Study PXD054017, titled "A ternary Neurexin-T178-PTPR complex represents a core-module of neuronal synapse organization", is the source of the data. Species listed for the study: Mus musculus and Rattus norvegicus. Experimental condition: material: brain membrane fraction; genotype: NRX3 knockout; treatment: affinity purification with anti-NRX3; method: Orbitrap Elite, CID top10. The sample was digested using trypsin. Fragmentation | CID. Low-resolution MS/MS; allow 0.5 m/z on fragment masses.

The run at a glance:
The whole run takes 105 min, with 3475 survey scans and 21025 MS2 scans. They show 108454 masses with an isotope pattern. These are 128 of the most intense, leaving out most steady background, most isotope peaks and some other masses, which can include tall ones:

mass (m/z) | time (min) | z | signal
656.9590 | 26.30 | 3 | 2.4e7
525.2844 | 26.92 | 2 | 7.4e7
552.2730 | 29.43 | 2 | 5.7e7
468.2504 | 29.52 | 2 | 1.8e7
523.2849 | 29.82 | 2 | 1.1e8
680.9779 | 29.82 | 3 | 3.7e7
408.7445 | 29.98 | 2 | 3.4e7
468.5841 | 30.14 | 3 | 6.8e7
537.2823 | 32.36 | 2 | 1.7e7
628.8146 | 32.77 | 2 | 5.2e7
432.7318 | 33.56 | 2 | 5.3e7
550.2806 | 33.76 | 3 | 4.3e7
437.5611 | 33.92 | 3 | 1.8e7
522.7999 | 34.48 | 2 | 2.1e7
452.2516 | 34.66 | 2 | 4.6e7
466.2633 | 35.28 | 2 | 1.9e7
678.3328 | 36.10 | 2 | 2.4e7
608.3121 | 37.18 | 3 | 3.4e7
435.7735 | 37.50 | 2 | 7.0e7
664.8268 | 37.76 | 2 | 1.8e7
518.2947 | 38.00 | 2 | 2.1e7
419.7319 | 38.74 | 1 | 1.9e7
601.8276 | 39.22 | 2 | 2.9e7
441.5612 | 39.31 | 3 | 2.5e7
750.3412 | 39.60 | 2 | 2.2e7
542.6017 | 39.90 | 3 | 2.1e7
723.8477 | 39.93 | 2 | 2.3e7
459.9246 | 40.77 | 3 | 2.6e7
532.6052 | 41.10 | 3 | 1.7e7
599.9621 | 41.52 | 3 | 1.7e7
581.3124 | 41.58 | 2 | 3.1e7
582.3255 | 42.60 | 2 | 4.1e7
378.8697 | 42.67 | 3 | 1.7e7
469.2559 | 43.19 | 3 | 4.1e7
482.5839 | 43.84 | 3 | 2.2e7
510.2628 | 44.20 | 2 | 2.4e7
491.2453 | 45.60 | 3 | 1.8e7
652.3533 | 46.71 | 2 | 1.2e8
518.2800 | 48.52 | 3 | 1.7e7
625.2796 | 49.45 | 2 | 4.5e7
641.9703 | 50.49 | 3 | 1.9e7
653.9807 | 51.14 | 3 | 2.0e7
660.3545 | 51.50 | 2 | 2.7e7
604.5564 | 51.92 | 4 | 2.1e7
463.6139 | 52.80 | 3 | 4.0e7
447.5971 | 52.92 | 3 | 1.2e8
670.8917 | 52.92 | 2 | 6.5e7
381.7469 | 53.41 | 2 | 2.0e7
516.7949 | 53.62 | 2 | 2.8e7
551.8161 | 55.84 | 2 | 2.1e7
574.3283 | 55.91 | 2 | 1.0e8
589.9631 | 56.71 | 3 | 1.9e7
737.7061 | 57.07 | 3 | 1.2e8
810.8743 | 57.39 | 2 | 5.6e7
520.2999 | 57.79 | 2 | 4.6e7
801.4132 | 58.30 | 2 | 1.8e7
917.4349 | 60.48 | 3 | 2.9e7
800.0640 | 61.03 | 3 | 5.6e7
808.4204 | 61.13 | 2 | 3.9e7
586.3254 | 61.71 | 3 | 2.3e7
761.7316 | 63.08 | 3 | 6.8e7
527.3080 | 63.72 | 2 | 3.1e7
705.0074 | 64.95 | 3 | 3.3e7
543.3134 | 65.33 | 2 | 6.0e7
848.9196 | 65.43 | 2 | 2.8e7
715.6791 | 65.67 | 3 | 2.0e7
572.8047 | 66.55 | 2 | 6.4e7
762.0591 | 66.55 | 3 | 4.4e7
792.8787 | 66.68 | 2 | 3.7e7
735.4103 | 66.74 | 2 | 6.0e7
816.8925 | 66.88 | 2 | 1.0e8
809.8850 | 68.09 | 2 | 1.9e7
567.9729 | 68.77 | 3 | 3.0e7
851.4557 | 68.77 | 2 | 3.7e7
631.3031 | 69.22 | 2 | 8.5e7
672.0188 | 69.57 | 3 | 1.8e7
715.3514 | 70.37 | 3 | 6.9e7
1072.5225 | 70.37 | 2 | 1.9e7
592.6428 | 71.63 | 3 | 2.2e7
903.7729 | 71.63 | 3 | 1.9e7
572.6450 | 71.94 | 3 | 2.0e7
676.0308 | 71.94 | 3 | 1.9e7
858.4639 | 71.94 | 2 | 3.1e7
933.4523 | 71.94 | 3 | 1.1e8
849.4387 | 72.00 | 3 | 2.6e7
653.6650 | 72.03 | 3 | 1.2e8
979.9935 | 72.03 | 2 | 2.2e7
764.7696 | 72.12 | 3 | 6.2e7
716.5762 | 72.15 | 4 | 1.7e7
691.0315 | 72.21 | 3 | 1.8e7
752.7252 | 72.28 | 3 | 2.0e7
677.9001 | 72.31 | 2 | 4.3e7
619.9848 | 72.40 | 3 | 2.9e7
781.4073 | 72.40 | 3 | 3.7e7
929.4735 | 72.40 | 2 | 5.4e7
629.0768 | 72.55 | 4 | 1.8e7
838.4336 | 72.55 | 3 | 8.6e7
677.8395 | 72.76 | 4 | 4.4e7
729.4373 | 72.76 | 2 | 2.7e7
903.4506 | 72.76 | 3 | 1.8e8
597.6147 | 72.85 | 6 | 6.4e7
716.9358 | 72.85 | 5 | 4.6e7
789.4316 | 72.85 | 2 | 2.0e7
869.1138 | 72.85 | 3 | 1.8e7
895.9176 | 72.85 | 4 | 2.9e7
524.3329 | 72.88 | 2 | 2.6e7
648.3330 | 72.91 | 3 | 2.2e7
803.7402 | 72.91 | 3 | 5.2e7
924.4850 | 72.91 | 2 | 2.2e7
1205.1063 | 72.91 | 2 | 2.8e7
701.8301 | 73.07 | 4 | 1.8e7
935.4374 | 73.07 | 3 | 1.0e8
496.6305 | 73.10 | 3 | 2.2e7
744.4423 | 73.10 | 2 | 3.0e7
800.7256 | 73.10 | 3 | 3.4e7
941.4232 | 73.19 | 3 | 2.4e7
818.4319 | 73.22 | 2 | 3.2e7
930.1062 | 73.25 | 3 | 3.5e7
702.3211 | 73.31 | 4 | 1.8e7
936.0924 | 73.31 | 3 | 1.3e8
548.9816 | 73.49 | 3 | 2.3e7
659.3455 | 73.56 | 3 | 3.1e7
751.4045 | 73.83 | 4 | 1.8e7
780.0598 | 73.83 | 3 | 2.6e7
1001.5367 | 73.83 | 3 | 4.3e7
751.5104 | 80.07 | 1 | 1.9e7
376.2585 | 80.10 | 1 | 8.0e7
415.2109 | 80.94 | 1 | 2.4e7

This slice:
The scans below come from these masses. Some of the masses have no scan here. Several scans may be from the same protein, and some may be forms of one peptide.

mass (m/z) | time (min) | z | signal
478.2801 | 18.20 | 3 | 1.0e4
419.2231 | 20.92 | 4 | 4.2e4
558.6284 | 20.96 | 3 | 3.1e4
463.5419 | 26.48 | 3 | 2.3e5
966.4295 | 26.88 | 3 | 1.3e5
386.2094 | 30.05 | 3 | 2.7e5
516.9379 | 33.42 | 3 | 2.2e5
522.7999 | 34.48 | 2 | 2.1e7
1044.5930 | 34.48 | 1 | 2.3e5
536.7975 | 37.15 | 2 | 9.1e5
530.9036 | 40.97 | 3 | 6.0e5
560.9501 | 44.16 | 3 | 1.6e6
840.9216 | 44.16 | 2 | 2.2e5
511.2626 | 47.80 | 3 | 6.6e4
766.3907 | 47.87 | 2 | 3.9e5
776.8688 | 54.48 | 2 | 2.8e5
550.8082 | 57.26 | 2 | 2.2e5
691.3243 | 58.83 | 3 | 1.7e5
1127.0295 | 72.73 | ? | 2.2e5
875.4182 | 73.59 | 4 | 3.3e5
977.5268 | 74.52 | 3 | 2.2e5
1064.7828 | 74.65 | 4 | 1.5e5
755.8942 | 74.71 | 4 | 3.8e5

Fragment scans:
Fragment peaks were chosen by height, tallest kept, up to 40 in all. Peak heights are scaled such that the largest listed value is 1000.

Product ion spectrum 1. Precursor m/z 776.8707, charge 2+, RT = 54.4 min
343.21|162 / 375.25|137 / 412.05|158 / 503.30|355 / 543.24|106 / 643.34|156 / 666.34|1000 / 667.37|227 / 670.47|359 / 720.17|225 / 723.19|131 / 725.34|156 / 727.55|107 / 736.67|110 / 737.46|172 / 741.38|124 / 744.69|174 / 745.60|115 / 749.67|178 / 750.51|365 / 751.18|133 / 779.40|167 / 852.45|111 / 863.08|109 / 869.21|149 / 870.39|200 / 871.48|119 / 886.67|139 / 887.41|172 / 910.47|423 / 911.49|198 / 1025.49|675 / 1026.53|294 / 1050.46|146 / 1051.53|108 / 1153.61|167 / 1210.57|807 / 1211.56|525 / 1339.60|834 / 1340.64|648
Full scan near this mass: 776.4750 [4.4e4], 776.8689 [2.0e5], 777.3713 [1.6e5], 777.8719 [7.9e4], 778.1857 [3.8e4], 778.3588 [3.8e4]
Assignments:
mz,ion
375.25,y3
503.30,y4
666.34,y5
779.40,y6
910.47,y7
1025.49,y8
1153.61,y9
1210.57,y10
1339.60,y11
670.47,y11^2+
720.17,y12^2+
343.21,b3
643.34,b6
887.41,b8
1050.46,b9
870.39,b8-17
667.37,y5 iso1
871.48,b8-17 iso1
911.49,y7 iso1
1026.53,y8 iso1
1051.53,b9 iso1
1211.56,y10 iso1
1340.64,y11 iso1
Proposed peptide: NVEGQDMLYQS[Formyl]LK - 0.85
From: AP-2 complex subunit beta (Ap2b1, Q9DBG3, Mus musculus) (or a close relative)

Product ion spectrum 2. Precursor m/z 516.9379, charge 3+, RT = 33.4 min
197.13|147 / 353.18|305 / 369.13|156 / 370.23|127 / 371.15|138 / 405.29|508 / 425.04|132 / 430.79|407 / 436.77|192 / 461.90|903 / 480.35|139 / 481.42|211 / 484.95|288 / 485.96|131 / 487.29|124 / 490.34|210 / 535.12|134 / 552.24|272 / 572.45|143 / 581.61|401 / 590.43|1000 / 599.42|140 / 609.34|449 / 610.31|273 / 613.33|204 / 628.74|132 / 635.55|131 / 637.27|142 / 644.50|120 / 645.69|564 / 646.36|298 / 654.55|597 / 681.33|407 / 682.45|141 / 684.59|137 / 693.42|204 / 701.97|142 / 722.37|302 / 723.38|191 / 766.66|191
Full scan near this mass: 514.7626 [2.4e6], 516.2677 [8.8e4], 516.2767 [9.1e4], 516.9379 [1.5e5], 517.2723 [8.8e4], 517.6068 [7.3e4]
Assignments:
mz,ion
552.24,y4
681.33,y5
405.29,y6^2+
461.90,y7^2+
590.43,y9^2+
654.55,y10^2+
436.77,y10^3+
353.18,b3-17
480.35,b4-18
609.34,b5-18
490.34,b8-18^2+
371.15,y3-18 or b6^2+
701.97,b11^2+ or y11-18^2+
682.45,y5 iso1
Proposed peptide: QLQQELKEYQNK - 0.99
From: Intersectin-2 (Itsn2, Q9Z0R6, Mus musculus)

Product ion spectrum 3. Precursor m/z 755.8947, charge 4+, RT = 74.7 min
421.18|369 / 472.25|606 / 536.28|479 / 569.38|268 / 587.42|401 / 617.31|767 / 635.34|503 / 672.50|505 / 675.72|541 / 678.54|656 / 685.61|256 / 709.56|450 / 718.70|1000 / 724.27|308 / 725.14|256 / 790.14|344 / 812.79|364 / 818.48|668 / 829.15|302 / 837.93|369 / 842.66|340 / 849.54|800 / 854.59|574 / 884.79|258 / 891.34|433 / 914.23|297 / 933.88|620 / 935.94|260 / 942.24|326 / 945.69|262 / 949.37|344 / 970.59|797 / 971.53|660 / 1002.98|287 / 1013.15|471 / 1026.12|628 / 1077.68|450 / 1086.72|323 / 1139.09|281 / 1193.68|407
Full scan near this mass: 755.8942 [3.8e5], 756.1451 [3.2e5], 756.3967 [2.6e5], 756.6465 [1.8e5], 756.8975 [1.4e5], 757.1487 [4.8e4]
Assignments: none
Proposed peptide: none found

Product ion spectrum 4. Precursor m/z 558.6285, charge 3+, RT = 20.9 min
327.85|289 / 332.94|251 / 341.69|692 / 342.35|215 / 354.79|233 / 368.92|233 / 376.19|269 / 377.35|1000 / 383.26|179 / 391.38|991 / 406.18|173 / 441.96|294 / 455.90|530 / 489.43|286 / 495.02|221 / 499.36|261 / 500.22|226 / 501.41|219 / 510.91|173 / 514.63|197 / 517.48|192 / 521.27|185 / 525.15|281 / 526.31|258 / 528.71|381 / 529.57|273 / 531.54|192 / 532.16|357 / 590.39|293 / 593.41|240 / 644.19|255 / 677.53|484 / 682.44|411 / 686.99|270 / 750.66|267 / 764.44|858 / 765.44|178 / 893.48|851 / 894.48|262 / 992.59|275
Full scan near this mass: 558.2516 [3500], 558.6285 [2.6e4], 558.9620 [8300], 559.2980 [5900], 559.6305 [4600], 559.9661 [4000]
Assignments:
mz,ion
376.19,y3
489.43,y4
590.39,y5
677.53,y6
764.44,y7
893.48,y8
992.59,y9
377.35,y10^3+
682.44,b5
341.69,b5^2+
391.38,b6^2+
455.90,b7^2+
499.36,b8^2+
593.41,b10^2+
750.66,b13^2+ or y13-18^2+
765.44,y7 iso1
894.48,y8 iso1
Proposed peptide: RKPYHVESSTLSNR - 0.99
From: Cyclin-dependent kinase-like 5 (Cdkl5, Q3UTQ8, Mus musculus)

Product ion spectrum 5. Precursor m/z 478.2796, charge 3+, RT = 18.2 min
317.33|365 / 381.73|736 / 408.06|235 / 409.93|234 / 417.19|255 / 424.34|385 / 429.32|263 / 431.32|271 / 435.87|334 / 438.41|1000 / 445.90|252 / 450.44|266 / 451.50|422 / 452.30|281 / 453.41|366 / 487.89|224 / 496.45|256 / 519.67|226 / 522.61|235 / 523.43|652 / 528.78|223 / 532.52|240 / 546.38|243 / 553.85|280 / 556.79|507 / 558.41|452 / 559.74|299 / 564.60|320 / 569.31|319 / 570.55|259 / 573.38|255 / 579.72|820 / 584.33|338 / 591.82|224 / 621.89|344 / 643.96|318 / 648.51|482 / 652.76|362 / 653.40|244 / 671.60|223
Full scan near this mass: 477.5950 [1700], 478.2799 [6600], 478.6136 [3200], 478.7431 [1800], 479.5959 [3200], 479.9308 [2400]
Assignments:
mz,ion
558.41,y5
671.60,y6
519.67,y9^2+
584.33,y10^2+
648.51,y11^2+
496.45,b4
317.33,b5^2+
381.73,b6^2+
438.41,b7^2+
487.89,b8^2+
523.43,b9^2+
579.72,b10^2+
643.96,b11^2+
Proposed peptide: HKETHEIVAIKK - 0.99
From: Cyclin-dependent kinase-like 5 (Cdkl5, Q3UTQ8, Mus musculus)

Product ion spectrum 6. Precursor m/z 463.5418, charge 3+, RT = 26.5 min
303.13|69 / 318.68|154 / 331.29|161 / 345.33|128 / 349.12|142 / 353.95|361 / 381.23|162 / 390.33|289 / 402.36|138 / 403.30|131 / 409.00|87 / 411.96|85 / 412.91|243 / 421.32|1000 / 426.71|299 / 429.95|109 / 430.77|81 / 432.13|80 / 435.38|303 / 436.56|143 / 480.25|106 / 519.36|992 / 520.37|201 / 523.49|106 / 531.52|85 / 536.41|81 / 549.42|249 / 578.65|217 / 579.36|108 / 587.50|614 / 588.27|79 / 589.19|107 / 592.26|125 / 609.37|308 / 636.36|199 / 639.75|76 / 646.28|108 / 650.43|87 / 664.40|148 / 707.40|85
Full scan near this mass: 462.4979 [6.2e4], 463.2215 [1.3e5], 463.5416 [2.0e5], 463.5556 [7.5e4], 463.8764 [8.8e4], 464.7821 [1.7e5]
Assignments:
mz,ion
349.12,y3
549.42,y5
664.40,y6
636.36,b5-18
Proposed peptide: EC[Carbamidomethyl]HLNADTVS[Formyl]SK - 0.20 or EC[Carbamidomethyl]HLNADTVSS[Formyl]K - 0.15
From: AP-2 complex subunit beta (Ap2b1, Q9DBG3, Mus musculus), if the peptide is right

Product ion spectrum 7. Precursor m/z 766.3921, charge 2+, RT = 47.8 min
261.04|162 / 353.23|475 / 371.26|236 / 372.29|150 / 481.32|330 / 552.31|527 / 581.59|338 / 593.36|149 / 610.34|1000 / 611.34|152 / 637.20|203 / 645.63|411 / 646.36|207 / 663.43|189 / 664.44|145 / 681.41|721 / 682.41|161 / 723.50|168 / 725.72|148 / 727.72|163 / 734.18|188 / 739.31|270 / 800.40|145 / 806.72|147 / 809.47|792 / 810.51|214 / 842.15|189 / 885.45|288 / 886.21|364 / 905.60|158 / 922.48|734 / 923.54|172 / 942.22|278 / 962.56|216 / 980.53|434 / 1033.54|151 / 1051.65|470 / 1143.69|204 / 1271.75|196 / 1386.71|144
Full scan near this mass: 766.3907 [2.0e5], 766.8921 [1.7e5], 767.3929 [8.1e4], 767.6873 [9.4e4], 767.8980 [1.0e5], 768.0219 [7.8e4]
Assignments:
mz,ion
552.31,y4
681.41,y5
809.47,y6
922.48,y7
1051.65,y8
353.23,b3
481.32,b4
610.34,b5
723.50,b6
980.53,b8
1143.69,b9
1271.75,b10
371.26,y3-18
663.43,y5-18
905.60,y7-17
1033.54,y8-18
593.36,b5-17
962.56,b8-18
611.34,b5 iso1
682.41,y5 iso1
810.51,y6 iso1
923.54,y7 iso1
Proposed peptide: [Gln->pyro-Glu]-QLQQELKEYQNK - 0.99
From: Intersectin-2 (Itsn2, Q9Z0R6, Mus musculus)

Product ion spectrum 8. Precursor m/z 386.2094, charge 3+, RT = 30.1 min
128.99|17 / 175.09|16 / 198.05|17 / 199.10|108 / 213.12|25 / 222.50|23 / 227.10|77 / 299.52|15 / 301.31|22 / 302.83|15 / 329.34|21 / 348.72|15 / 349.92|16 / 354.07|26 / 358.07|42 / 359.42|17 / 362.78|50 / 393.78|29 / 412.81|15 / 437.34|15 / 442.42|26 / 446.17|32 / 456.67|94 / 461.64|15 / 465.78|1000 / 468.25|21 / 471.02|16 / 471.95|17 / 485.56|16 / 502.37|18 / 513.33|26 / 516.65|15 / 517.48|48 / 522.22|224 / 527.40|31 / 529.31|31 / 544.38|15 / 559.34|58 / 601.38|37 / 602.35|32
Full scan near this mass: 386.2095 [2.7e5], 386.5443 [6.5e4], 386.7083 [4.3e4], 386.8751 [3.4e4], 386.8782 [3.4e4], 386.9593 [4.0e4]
Assignments:
mz,ion
465.78,y9^2+
522.22,y10^2+
456.67,y9-18^2+
199.10,a2
Proposed peptide: LLGSAIC[Carbamidomethyl]AHSK - 0.99
From: Potassium voltage-gated channel subfamily KQT member 3 (Kcnq3, Q8K3F6, Mus musculus)

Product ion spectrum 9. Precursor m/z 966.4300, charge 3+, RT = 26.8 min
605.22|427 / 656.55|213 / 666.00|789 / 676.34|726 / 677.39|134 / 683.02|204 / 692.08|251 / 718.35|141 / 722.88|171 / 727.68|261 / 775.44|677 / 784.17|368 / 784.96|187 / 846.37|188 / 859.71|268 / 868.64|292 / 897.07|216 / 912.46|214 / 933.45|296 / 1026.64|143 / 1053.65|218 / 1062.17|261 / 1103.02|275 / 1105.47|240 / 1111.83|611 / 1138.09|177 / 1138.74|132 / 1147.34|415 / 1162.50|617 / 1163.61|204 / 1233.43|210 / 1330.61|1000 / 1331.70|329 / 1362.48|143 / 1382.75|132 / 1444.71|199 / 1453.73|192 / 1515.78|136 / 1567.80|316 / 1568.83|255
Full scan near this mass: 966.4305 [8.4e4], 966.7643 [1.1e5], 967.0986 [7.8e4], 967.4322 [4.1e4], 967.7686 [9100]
Assignments:
mz,ion
605.22,y5
676.34,y6
775.44,y7
846.37,y8
933.45,y9
1105.47,y11
1162.50,y12
1330.61,y14
666.00,y14^2+
1444.71,y15
722.88,y15^2+
1515.78,y16
912.46,b12
656.55,b19^2+
1382.75,b20
692.08,b20^2+
1453.73,b21
727.68,b21^2+
1567.80,b22
784.17,b22^2+
868.64,b24^2+
897.07,b25^2+
1026.64,b28^2+
1062.17,b29^2+
1111.83,b30^2+
1147.34,b31^2+
683.02,b20-18^2+
718.35,b21-18^2+
1138.09,b31-18^2+
1233.43,y13 or b33^2+
677.39,y6 iso1
1163.61,y12 iso1
1331.70,y14 iso1
1568.83,b22 iso1
Proposed peptide: RAAGAAGGGGGEGGGGGGGAANPAGGDSAVAGDEER - 0.90
From: Potassium voltage-gated channel subfamily KQT member 3 (Kcnq3, Q8K3F6, Mus musculus)

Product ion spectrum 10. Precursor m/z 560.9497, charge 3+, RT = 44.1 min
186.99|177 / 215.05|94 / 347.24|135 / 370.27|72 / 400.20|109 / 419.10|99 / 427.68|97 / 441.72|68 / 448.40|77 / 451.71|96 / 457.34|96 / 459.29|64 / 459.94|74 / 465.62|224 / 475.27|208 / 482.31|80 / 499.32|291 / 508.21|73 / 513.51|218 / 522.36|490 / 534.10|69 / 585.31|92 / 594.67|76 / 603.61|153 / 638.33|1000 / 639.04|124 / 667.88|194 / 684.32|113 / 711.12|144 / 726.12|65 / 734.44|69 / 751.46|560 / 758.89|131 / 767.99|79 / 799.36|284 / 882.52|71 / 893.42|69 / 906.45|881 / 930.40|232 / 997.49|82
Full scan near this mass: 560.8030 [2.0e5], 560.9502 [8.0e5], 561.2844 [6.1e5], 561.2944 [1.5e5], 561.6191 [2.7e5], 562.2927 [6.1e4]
Assignments:
mz,ion
347.24,y3
475.27,y4
638.33,y5
751.46,y6
882.52,y7
441.72,y7^2+
997.49,y8
370.27,b3
684.32,b6
799.36,b7
400.20,b7^2+
930.40,b8
465.62,b8^2+
522.36,b9^2+
603.61,b10^2+
667.88,b11^2+
711.12,b12^2+
767.99,b13^2+
734.44,y6-17
482.31,b4-17
594.67,b10-18^2+
758.89,b13-18^2+
499.32,b4 or y8^2+
Proposed peptide: RNVEGQDMLYQSLK - 0.99
From: AP-2 complex subunit beta (Ap2b1, Q9DBG3, Mus musculus) (or a close relative)

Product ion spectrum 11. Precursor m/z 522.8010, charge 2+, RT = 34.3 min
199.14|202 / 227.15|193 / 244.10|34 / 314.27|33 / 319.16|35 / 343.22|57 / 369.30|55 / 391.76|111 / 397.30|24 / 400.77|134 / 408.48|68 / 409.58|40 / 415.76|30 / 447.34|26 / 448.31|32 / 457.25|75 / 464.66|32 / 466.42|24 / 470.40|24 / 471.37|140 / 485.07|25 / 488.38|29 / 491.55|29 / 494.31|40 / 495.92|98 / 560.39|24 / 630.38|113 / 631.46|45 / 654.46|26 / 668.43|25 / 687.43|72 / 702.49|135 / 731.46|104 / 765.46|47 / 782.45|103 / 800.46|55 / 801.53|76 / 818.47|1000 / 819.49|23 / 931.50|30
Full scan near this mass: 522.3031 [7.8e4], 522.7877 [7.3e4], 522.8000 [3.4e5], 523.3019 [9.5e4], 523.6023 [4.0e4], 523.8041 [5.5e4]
Assignments:
mz,ion
319.16,y3
630.38,y6
731.46,y7
818.47,y8
931.50,y9
466.42,y9^2+
227.15,b2
314.27,b3
800.46,y8-18
801.53,y8-17
400.77,y8-18^2+
397.30,b4-18
199.14,a2
631.46,y6 iso1
819.49,y8 iso1
Proposed peptide: LLSTDPVTAK - 0.99
From: AP-2 complex subunit beta (Ap2b1, Q9DBG3, Mus musculus)

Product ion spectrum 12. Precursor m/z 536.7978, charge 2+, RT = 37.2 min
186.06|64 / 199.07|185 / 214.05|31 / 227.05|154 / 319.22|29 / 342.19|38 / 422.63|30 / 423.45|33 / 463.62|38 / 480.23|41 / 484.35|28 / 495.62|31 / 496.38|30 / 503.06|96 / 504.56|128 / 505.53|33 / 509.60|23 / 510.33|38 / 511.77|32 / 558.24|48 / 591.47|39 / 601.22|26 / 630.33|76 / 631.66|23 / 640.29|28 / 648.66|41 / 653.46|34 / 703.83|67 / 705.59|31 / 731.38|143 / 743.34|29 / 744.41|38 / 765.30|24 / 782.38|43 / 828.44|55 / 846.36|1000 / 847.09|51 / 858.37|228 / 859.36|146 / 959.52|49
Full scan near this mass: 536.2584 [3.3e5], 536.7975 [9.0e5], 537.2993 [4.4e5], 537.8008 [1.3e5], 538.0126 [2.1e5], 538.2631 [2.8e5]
Compared with scan 11, the neutral mass is about 27.99 Da heavier. Recurring here: that scan's b2, y3, y6 and y7. Shifted by that mass, divided by the ion's charge: scan 11's b3 to 342.19, y8 to 846.36, y9 to 959.52, y9^2+ to 480.23.
Assignments:
mz,ion
319.22,y3
630.33,y6
731.38,y7
846.36,y8
959.52,y9
480.23,y9^2+
227.05,b2
342.19,b3
558.24,b5
828.44,y8-18
199.07,a2
Proposed peptide: LLS[Formyl]TDPVTAK - 0.90
From: AP-2 complex subunit beta (Ap2b1, Q9DBG3, Mus musculus)

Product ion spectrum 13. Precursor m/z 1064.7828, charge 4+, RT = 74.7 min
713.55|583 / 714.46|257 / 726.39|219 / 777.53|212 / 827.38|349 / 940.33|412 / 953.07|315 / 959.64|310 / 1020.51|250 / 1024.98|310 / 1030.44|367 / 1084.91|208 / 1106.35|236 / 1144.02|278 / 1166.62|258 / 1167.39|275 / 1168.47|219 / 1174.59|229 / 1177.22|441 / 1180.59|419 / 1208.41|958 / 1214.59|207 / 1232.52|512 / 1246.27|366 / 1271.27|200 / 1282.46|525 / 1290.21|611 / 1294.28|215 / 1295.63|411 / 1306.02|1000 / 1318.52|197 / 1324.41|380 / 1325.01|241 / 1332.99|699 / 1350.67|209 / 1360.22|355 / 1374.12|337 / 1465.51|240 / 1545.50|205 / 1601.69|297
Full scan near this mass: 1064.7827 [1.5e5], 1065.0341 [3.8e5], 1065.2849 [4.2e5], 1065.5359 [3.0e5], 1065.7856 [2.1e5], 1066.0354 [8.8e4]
Assignments: none
Proposed peptide: not identified

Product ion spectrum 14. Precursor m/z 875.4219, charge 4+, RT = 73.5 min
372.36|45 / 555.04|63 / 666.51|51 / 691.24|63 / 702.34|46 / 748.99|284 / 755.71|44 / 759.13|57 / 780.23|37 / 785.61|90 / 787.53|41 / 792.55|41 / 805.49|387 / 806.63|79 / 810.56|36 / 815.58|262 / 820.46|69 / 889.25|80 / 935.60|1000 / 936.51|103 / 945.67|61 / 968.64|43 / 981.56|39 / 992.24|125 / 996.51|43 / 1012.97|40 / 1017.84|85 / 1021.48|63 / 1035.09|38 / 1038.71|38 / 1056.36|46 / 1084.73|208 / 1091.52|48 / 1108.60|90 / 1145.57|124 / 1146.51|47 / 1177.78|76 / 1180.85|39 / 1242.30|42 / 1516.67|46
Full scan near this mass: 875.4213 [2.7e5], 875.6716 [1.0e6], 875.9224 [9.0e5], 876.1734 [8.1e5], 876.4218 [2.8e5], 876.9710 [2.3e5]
Assignments:
mz,ion
1021.48,y8
1108.60,y9
555.04,y9^2+
691.24,y11^2+
748.99,y12^2+
805.49,y13^2+
935.60,y15^2+
992.24,y16^2+
1056.36,y17^2+
1084.73,y18^2+
1177.78,y19^2+
785.61,y19^3+
1242.30,y20^2+
996.51,y24^3+
1145.57,b10
1516.67,b13
815.58,b14^2+
889.25,b15^2+
945.67,b16^2+
1146.51,b10 iso1
Proposed peptide: LLTALNEC[Carbamidomethyl]TEWGQIFILDC[Carbamidomethyl]LSNYNPKDDR - 0.99
From: AP-2 complex subunit beta (Ap2b1, Q9DBG3, Mus musculus)

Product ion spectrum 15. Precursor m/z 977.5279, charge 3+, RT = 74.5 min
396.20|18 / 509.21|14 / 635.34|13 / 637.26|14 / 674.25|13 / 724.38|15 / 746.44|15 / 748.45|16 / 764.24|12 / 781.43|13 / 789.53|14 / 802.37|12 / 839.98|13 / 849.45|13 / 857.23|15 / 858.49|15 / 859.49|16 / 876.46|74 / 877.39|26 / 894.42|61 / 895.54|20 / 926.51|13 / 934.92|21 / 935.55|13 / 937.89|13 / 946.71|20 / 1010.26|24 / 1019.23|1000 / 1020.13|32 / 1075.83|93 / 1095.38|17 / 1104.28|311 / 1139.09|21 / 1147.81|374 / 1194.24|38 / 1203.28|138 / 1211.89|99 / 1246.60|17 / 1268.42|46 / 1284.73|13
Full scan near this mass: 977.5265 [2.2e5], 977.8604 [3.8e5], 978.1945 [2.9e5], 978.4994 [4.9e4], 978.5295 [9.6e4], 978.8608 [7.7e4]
Assignments:
mz,ion
934.92,y17^2+
1019.23,y19^2+
1075.83,y20^2+
1104.28,y21^2+
1147.81,y22^2+
1211.89,y23^2+
1268.42,y24^2+
894.42,b8
1010.26,y19-18^2+
895.54,b8 iso1
Proposed peptide: TFFLQSGLPAPVLAEIWALSDLNKDGK - 0.90
From: Intersectin-2 (Itsn2, Q9Z0R6, Mus musculus)

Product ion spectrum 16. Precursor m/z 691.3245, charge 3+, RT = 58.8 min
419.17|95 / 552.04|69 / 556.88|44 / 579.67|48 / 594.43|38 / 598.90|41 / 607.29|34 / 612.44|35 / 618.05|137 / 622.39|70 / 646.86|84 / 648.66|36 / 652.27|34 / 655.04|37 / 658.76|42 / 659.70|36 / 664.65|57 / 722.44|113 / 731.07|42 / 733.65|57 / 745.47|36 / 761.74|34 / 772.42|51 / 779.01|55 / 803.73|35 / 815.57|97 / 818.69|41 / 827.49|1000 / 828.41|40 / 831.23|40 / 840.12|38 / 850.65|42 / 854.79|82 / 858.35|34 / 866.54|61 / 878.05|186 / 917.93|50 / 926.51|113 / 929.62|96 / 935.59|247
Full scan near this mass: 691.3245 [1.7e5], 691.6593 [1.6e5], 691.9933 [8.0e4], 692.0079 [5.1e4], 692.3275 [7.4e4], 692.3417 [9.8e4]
Assignments:
mz,ion
926.51,y7
556.88,y9^2+
722.44,y12^2+
779.01,y13^2+
827.49,y14^2+
878.05,y15^2+
935.59,y16^2+
419.17,b4
Proposed peptide: DSDTPLSLMSVNHEELER - 0.99
From: Potassium voltage-gated channel subfamily KQT member 3 (Kcnq3, Q8K3F6, Mus musculus)

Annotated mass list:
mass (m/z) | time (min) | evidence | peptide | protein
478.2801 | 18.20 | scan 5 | HKETHEIVAIKK | Cdkl5
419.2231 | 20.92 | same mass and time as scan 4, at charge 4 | RKPYHVESSTLSNR | Cdkl5
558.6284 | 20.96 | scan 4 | RKPYHVESSTLSNR | Cdkl5
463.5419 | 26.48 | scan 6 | EC[Carbamidomethyl]HLNADTVS[Formyl]SK (only a guess) | Ap2b1, if the peptide is right
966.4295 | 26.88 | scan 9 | RAAGAAGGGGGEGGGGGGGAANPAGGDSAVAGDEER | Kcnq3
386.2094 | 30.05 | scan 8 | LLGSAIC[Carbamidomethyl]AHSK | Kcnq3
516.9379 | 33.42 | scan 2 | QLQQELKEYQNK | Itsn2
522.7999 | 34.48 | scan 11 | LLSTDPVTAK | Ap2b1
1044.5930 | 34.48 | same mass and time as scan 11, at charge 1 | LLSTDPVTAK | Ap2b1
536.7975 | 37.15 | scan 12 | LLS[Formyl]TDPVTAK | Ap2b1
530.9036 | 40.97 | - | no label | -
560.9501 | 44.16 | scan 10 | RNVEGQDMLYQSLK | Ap2b1 (or a close relative)
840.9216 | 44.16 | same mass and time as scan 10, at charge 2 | RNVEGQDMLYQSLK | Ap2b1 (or a close relative)
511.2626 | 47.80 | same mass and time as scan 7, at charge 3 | [Gln->pyro-Glu]-QLQQELKEYQNK | Itsn2
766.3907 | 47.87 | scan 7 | [Gln->pyro-Glu]-QLQQELKEYQNK | Itsn2
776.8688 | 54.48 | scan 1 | NVEGQDMLYQS[Formyl]LK | Ap2b1 (or a close relative)
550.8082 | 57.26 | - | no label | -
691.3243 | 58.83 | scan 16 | DSDTPLSLMSVNHEELER | Kcnq3
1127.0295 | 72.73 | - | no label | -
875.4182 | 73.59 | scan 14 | LLTALNEC[Carbamidomethyl]TEWGQIFILDC[Carbamidomethyl]LSNYNPKDDR | Ap2b1
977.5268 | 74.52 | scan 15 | TFFLQSGLPAPVLAEIWALSDLNKDGK | Itsn2
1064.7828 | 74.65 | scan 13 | no label | -
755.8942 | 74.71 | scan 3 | no label | -

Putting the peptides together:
- Scans 1, 10, 11, 12 and 14: 4 peptides of AP-2 complex subunit beta (Ap2b1, Q9DBG3, Mus musculus). These scans cover residues 207-235, 529-538 and 879-892 of its 937 residues. 2 of the peptides could also come from a close relative. Scan 6 may belong here too.
- Scans 2, 7 and 15: 2 peptides of Intersectin-2 (Itsn2, Q9Z0R6, Mus musculus). These scans cover residues 47-73 and 540-551 of its 1659 residues.
- Scans 4 and 5: 2 peptides of Cyclin-dependent kinase-like 5 (Cdkl5, Q3UTQ8, Mus musculus). These scans cover residues 32-43 and 313-326 of its 938 residues.
- Scans 8, 9 and 16: 3 peptides of Potassium voltage-gated channel subfamily KQT member 3 (Kcnq3, Q8K3F6, Mus musculus). These scans cover residues 7-42, 250-260 and 786-803 of its 873 residues.